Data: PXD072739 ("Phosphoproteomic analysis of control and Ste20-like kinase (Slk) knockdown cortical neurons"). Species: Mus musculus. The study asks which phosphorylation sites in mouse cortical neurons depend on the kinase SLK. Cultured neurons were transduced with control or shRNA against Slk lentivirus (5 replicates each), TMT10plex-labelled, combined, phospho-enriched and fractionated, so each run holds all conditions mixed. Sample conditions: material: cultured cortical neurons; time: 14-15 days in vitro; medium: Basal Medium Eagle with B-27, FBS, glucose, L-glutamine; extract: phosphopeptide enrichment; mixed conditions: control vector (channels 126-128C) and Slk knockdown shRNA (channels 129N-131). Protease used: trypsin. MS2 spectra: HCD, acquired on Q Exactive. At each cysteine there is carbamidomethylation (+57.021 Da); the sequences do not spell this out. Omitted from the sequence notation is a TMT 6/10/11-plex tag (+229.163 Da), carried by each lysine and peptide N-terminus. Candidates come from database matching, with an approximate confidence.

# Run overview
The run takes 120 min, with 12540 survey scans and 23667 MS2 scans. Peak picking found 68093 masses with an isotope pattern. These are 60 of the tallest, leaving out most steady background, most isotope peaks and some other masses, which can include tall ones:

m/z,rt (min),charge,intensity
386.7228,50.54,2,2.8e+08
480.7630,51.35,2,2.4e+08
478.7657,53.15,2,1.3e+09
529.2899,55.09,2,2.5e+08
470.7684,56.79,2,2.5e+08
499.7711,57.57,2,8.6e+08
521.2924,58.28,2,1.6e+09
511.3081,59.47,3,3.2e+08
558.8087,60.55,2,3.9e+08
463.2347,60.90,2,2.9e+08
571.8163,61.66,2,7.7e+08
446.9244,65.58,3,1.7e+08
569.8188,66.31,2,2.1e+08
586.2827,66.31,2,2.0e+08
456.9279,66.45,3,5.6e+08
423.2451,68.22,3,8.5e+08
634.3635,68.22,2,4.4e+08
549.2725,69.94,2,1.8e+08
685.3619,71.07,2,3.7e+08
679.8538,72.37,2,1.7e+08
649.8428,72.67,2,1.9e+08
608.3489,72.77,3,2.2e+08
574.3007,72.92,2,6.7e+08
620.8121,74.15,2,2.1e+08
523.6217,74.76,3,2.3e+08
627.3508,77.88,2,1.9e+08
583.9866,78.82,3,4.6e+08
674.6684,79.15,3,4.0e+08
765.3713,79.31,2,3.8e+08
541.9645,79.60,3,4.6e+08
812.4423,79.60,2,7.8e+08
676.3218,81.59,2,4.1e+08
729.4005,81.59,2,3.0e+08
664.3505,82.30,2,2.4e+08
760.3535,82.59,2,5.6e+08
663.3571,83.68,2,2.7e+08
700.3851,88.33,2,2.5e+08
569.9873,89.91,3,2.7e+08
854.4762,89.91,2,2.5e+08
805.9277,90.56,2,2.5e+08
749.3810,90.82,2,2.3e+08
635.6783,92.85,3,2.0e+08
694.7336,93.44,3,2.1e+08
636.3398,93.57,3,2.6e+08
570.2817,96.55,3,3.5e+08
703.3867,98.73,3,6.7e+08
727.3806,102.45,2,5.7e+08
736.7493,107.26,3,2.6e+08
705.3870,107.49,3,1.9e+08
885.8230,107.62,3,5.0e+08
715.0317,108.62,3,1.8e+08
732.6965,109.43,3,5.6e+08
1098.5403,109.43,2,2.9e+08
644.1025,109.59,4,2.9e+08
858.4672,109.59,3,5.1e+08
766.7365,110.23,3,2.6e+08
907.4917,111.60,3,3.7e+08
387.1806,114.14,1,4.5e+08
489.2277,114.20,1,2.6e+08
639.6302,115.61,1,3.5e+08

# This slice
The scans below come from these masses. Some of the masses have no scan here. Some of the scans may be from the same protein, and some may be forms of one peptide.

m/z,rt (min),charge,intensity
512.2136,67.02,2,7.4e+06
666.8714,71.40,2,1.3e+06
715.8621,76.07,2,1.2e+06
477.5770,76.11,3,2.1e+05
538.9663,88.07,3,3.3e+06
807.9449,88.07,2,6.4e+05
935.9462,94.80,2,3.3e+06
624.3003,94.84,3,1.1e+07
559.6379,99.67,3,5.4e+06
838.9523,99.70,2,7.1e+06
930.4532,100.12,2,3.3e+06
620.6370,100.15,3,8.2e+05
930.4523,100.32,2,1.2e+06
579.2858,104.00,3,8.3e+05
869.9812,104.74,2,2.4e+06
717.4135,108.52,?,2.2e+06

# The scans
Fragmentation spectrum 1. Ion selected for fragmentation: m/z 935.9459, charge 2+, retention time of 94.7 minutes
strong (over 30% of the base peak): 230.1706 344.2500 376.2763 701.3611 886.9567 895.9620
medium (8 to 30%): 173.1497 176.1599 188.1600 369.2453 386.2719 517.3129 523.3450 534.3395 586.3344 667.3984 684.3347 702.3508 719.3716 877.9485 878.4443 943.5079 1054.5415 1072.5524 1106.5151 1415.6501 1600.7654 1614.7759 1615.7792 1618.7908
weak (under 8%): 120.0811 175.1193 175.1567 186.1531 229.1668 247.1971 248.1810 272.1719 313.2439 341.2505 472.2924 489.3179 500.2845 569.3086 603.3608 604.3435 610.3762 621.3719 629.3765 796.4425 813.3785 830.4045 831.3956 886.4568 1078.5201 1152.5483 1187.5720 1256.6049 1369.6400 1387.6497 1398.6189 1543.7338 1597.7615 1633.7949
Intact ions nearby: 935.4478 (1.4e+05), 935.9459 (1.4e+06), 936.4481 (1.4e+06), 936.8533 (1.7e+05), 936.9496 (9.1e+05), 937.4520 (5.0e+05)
What each peak is: 376.28 y1 | 523.35 y2 | 610.38 y3 | 667.40 y4 | 796.44 y5 | 943.51 y6 | 1072.55 y7 | 1187.57 y8 | 386.27 b1 | 517.31 b2 | 1054.54 y7-H2O | 1256.60 y9-H3PO4 | 1387.65 y10-H3PO4 | 500.28 b2-NH3 | 586.33 b3-H3PO4 | 701.36 b4-H3PO4 | 830.40 b5-H3PO4 | 1106.52 b7-H3PO4 | 489.32 a2 | 886.96 parent-H3PO4++ | 120.08 F immonium | 230.17 cleaved tag
Candidates, best first:
1) RMS(ph)DEFEGSFK, 99%

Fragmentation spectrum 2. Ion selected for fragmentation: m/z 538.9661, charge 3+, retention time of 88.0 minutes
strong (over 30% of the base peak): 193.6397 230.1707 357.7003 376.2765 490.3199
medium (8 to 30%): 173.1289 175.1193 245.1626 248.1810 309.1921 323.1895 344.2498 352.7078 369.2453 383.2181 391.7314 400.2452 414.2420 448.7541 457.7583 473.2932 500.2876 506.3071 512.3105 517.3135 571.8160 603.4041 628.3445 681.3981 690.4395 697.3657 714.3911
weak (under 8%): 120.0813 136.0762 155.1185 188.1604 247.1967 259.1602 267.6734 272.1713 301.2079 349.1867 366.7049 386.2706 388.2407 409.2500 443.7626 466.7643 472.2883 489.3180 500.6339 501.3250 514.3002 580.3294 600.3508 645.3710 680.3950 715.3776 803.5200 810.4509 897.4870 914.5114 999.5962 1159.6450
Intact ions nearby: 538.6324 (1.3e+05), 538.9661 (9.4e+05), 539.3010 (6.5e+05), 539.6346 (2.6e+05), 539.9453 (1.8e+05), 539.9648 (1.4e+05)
What each peak is: 376.28 y1 | 490.32 y2 | 603.40 y3 | 690.44 y4 | 803.52 y5 | 386.27 b1 | 193.64 b1++ | 517.31 b2 | 259.16 b2++ | 645.37 b3 | 323.19 b3++ | 473.29 y2-NH3 | 500.29 b2-NH3 | 628.34 b3-NH3 | 714.39 b4-H3PO4 | 357.70 b4-H3PO4++ | 414.24 b5-H3PO4++ | 914.51 b6-H3PO4 | 457.76 b6-H3PO4++ | 514.30 b7-H3PO4++ | 489.32 a2 | 506.31 parent-H3PO4+++ | 230.17 cleaved tag
Candidates, best first:
1) RMQS(ph)LSLNK, 99%

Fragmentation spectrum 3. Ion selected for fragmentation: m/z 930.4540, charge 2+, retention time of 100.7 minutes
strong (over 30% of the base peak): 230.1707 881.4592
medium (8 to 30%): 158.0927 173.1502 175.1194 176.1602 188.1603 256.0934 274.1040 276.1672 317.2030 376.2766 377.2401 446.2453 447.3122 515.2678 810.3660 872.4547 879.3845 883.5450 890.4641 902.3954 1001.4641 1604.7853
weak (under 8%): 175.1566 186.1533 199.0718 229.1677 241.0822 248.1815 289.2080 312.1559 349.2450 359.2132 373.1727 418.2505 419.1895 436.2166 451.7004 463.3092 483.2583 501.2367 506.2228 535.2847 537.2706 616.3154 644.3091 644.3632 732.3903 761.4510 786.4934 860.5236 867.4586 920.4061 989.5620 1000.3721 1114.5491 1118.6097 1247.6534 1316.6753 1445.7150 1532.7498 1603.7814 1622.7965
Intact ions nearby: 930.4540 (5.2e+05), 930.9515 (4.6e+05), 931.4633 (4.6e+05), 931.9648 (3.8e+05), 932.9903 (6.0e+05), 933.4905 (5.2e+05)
What each peak is: 175.12 y1 | 436.22 y4 | 535.28 y5 | 761.45 y7 | 860.52 y8 | 989.56 y9 | 1118.61 y10 | 1247.65 y11 | 317.20 b1 | 446.25 b2 | 1000.37 b6 | 158.09 y1-NH3 | 419.19 y4-NH3 | 1316.68 y12-H3PO4 | 1445.72 y13-H3PO4 | 515.27 b3-H3PO4 | 644.31 b4-H3PO4 | 902.40 b6-H3PO4 | 1001.46 b7-H3PO4 | 1114.55 b8-H3PO4 | 289.21 a1 | 418.25 a2 | 881.46 parent-H3PO4++ | 230.17 cleaved tag
Candidates, best first:
1) SES(ph)EEEVLLVSSSR, 90%

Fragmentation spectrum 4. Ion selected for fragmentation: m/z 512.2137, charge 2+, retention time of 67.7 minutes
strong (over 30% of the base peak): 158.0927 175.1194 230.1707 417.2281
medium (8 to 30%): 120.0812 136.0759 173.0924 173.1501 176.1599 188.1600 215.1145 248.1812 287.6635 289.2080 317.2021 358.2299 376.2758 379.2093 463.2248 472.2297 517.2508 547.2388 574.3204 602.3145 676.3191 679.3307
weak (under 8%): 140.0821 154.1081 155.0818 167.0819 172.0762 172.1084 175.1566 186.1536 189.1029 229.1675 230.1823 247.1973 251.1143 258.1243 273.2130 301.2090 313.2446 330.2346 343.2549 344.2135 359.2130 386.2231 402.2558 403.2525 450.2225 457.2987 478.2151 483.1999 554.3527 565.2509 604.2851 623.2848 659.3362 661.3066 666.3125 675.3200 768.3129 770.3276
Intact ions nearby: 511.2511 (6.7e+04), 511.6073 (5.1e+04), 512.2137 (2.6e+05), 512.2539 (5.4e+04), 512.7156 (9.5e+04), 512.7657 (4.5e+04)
What each peak is: -
Candidates, best first: unknown

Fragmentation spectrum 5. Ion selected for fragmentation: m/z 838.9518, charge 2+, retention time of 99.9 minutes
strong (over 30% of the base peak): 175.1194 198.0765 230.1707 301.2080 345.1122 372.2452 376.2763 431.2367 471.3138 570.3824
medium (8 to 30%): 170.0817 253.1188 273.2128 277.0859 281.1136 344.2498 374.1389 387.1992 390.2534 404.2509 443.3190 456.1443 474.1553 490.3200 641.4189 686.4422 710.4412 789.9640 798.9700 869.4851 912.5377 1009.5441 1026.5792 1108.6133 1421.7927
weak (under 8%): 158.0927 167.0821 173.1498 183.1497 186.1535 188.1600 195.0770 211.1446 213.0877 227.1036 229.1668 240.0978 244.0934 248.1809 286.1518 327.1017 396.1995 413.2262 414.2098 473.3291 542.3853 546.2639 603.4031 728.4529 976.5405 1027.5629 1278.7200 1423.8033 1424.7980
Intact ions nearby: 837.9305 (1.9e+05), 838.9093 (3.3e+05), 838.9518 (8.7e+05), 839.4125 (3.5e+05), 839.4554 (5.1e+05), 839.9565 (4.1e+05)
What each peak is: 175.12 y1 | 431.24 y3 | 546.26 y4 | 869.49 y7 | 301.21 b1 | 372.25 b2 | 471.31 b3 | 570.38 b4 | 641.42 b5 | 158.09 y1-NH3 | 286.15 y2-NH3 | 413.23 y3-H2O | 414.21 y3-NH3 | 1009.54 y9-H3PO4 | 1108.61 y10-H3PO4 | 1278.72 y12-H3PO4 | 710.44 b6-H3PO4 | 273.21 a1 | 344.25 a2 | 443.32 a3 | 542.39 a4 | 789.96 parent-H3PO4++ | 183.15 int. PL-CO | 211.14 int. PL | 244.09 int. DQ | 230.17 cleaved tag
Candidates, best first:
1) AAVVAS(ph)PLLDQQR, 99%

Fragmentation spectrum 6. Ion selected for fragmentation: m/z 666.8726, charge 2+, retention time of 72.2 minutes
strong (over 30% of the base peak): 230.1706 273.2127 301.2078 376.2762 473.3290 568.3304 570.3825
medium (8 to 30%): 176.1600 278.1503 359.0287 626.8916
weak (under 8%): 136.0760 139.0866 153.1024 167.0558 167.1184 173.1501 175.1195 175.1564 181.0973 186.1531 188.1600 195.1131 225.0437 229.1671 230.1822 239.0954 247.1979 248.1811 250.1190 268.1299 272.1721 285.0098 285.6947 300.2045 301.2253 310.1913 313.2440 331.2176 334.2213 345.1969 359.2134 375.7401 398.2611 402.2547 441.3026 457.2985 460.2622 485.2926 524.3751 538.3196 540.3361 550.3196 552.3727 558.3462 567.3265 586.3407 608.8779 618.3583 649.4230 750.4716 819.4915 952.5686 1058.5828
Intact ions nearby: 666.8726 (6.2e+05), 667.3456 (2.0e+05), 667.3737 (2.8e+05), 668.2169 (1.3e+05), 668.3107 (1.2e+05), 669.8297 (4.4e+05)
What each peak is: 376.28 y1 | 473.33 y2 | 570.38 y3 | 334.22 y4++ | 301.21 b1 | 398.26 b2 | 485.29 b3 | 552.37 y3-H2O | 649.42 y4-H2O | 750.47 y5-H3PO4 | 375.74 y5-H3PO4++ | 568.33 b4-H3PO4 | 273.21 a1 | 457.30 a3 | 167.12 int. PP-CO | 195.11 int. PP | 230.17 cleaved tag
Candidates, best first:
1) APST(ph)PPPK, 99%

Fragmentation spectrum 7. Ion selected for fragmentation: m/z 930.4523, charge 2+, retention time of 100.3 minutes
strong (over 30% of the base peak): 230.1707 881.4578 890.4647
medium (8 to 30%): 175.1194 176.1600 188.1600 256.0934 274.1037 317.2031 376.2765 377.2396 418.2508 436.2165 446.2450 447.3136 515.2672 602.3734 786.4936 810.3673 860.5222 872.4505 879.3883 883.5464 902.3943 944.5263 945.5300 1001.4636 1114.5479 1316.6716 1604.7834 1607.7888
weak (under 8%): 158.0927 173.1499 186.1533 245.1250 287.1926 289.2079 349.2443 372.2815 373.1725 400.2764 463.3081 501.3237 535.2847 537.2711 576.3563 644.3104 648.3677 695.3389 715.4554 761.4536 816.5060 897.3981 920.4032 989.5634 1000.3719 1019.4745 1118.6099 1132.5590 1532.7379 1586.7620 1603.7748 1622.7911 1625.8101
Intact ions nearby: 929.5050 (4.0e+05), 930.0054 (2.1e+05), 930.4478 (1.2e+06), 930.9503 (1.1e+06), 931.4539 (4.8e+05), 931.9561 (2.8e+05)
The same precursor as scan 3 and at about the same time. Shared peaks include that scan's b6, y1, y4, y5, y7, y8, y9 and y10.
What each peak is: 175.12 y1 | 436.22 y4 | 535.28 y5 | 648.37 y6 | 761.45 y7 | 860.52 y8 | 989.56 y9 | 1118.61 y10 | 317.20 b1 | 446.25 b2 | 1000.37 b6 | 158.09 y1-NH3 | 245.13 y2-NH3 | 1316.67 y12-H3PO4 | 515.27 b3-H3PO4 | 644.31 b4-H3PO4 | 902.39 b6-H3PO4 | 1001.46 b7-H3PO4 | 1114.55 b8-H3PO4 | 289.21 a1 | 418.25 a2 | 881.46 parent-H3PO4++ | 230.17 cleaved tag
Candidates, best first:
1) SES(ph)EEEVLLVSSSR, 99%

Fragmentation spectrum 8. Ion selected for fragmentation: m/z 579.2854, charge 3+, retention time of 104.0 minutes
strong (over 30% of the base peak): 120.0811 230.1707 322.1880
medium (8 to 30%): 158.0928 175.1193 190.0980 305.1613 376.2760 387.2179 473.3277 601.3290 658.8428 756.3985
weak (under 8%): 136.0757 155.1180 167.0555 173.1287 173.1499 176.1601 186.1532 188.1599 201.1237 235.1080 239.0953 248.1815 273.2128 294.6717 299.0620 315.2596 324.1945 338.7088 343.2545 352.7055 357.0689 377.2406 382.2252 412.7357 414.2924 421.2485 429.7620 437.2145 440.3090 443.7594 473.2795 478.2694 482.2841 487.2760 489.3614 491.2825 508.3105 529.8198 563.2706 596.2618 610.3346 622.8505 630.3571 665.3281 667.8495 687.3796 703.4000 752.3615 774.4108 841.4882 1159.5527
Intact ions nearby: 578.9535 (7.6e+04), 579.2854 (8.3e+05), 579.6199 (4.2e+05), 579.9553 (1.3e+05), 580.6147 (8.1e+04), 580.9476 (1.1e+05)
What each peak is: 175.12 y1 | 322.19 y2 | 437.21 y3 | 665.33 y5 | 752.36 y6 | 377.24 b1 | 491.28 b2 | 324.19 b3++ | 352.71 b4++ | 158.09 y1-NH3 | 305.16 y2-NH3 | 630.36 b3-NH3 | 687.38 b4-NH3 | 387.22 b5-H3PO4++ | 443.76 b6-H3PO4++ | 487.28 b7-H3PO4++ | 601.33 b9-H3PO4++ | 658.84 b10-H3PO4++ | 173.13 int. LS-CO | 201.12 int. LS | 120.08 F immonium | 230.17 cleaved tag
Candidates, best first:
1) FNRGS(ph)LSLDDFR, 99%

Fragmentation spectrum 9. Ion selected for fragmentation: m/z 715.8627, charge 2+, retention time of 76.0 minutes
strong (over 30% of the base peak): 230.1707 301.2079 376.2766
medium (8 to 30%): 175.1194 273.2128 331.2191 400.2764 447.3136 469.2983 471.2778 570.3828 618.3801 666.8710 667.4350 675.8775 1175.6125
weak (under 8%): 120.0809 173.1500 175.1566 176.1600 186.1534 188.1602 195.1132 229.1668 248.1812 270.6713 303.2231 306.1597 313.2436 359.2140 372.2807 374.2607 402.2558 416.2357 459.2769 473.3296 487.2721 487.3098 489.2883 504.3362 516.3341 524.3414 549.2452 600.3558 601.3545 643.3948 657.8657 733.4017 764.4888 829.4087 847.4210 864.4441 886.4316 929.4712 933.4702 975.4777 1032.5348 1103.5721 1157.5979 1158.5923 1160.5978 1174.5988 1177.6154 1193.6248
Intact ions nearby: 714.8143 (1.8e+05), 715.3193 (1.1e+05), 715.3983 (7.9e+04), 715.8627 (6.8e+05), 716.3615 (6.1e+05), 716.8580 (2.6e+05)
What each peak is: 376.28 y1 | 447.31 y2 | 504.34 y3 | 618.38 y4 | 733.40 y5 | 864.44 y6 | 301.21 b1 | 400.28 b2 | 487.31 y3-NH3 | 601.35 y4-NH3 | 847.42 y6-NH3 | 933.47 y7-H3PO4 | 1032.53 y8-H3PO4 | 469.30 b3-H3PO4 | 829.41 b6-H3PO4 | 886.43 b7-H3PO4 | 273.21 a1 | 372.28 a2 | 666.87 parent-H3PO4++ | 230.17 cleaved tag
Candidates, best first:
1) AVS(ph)MDNGAK, 99%

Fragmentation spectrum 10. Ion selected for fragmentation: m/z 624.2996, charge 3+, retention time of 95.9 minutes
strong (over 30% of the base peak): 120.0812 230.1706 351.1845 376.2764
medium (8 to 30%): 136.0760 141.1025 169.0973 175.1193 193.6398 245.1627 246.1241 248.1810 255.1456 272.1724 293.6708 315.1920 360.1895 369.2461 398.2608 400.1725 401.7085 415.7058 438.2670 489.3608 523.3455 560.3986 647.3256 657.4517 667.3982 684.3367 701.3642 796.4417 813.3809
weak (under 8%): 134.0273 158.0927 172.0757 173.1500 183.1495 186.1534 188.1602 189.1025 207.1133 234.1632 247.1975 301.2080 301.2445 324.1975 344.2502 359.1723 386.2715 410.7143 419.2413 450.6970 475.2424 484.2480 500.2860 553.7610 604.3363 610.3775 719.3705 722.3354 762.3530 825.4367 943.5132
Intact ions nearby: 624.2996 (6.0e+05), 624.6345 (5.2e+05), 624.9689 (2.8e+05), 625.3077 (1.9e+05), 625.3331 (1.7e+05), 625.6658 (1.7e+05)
The same neutral mass as scan 1, at another charge. The peaks in common include that scan's b1, y1, y2, y3, y4, y5 and y6.
What each peak is: 376.28 y1 | 523.35 y2 | 610.38 y3 | 667.40 y4 | 796.44 y5 | 943.51 y6 | 386.27 b1 | 193.64 b1++ | 400.17 b4++ | 500.29 b2-NH3 | 293.67 b3-H3PO4++ | 701.36 b4-H3PO4 | 351.18 b4-H3PO4++ | 415.71 b5-H3PO4++ | 553.76 b7-H3PO4++ | 120.08 F immonium | 230.17 cleaved tag
Candidates, best first:
1) RMS(ph)DEFEGSFK, 99%

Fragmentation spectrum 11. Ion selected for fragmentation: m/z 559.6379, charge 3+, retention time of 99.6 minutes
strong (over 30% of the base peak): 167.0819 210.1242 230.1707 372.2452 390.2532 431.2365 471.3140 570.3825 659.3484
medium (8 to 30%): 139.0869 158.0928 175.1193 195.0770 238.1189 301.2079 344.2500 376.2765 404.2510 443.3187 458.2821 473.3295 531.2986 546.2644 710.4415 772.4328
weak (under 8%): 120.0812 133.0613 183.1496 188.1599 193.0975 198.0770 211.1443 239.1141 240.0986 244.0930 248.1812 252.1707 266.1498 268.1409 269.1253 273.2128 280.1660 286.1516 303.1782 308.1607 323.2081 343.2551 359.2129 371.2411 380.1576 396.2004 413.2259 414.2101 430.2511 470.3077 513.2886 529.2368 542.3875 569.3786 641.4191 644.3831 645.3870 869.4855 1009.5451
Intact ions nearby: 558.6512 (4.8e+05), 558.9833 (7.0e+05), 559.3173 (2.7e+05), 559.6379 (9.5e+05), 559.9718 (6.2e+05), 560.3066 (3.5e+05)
The same neutral mass as scan 5, at another charge and at about the same time. The peaks in common include scan 5's b2, b3, b4, b5, y1, y3, y4 and y7.
What each peak is: 175.12 y1 | 303.18 y2 | 431.24 y3 | 546.26 y4 | 659.35 y5 | 772.43 y6 | 869.49 y7 | 301.21 b1 | 372.25 b2 | 471.31 b3 | 570.38 b4 | 641.42 b5 | 158.09 y1-NH3 | 286.15 y2-NH3 | 413.23 y3-H2O | 414.21 y3-NH3 | 529.24 y4-NH3 | 1009.55 y9-H3PO4 | 710.44 b6-H3PO4 | 273.21 a1 | 344.25 a2 | 443.32 a3 | 542.39 a4 | 183.15 int. PL-CO | 211.14 int. PL | 244.09 int. DQ | 230.17 cleaved tag
Candidates, best first:
1) AAVVAS(ph)PLLDQQR, 99%

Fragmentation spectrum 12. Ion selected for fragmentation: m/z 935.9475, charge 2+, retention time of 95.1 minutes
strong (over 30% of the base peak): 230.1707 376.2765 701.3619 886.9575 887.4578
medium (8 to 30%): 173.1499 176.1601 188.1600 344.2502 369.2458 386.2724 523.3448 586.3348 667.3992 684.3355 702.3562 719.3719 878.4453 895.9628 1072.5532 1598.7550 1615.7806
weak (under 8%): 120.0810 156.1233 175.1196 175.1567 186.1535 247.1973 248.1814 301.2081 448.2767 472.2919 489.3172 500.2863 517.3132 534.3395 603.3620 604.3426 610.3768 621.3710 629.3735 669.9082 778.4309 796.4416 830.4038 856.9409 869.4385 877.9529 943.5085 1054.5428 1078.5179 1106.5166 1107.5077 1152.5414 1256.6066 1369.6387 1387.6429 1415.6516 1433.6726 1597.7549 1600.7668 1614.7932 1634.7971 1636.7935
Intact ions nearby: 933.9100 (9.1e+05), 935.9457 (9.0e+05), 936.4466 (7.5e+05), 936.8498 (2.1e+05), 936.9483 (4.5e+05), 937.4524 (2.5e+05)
Same precursor as scan 1 and at about the same time. Shared peaks include that scan's b2, y1, y2, y3, y4, y5, y6 and y7.
What each peak is: 376.28 y1 | 523.34 y2 | 610.38 y3 | 667.40 y4 | 796.44 y5 | 943.51 y6 | 1072.55 y7 | 386.27 b1 | 517.31 b2 | 778.43 y5-H2O | 1054.54 y7-H2O | 1256.61 y9-H3PO4 | 1387.64 y10-H3PO4 | 500.29 b2-NH3 | 586.33 b3-H3PO4 | 701.36 b4-H3PO4 | 830.40 b5-H3PO4 | 1106.52 b7-H3PO4 | 489.32 a2 | 886.96 parent-H3PO4++ | 120.08 F immonium | 230.17 cleaved tag | 887.46 parent-H3PO4++ isotope
Candidates, best first:
1) RMS(ph)DEFEGSFK, 99%

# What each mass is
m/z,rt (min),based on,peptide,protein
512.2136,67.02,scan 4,unassigned,-
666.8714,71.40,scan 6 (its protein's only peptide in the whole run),APST(ph)PPPK,Scaf1 (rests on one peptide)
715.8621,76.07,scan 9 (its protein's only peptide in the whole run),AVS(ph)MDNGAK,Foxo6 (rests on one peptide)
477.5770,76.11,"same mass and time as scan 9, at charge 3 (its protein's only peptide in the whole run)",AVS(ph)MDNGAK,Foxo6 (rests on one peptide)
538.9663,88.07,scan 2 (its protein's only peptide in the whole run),RMQS(ph)LSLNK,Pdap1 (rests on one peptide)
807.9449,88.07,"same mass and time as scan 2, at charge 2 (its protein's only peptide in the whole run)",RMQS(ph)LSLNK,Pdap1 (rests on one peptide)
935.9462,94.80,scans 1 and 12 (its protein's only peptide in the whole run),RMS(ph)DEFEGSFK,Bad (rests on one peptide)
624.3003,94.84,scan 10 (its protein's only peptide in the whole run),RMS(ph)DEFEGSFK,Bad (rests on one peptide)
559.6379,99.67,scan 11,AAVVAS(ph)PLLDQQR,Zc3h13
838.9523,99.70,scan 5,AAVVAS(ph)PLLDQQR,Zc3h13
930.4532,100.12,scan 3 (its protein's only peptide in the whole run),SES(ph)EEEVLLVSSSR,Nudt3 (rests on one peptide)
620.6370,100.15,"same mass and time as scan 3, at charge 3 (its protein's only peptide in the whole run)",SES(ph)EEEVLLVSSSR,Nudt3 (rests on one peptide)
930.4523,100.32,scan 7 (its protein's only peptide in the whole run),SES(ph)EEEVLLVSSSR,Nudt3 (rests on one peptide)
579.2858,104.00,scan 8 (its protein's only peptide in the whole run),FNRGS(ph)LSLDDFR,Snx14 (rests on one peptide)
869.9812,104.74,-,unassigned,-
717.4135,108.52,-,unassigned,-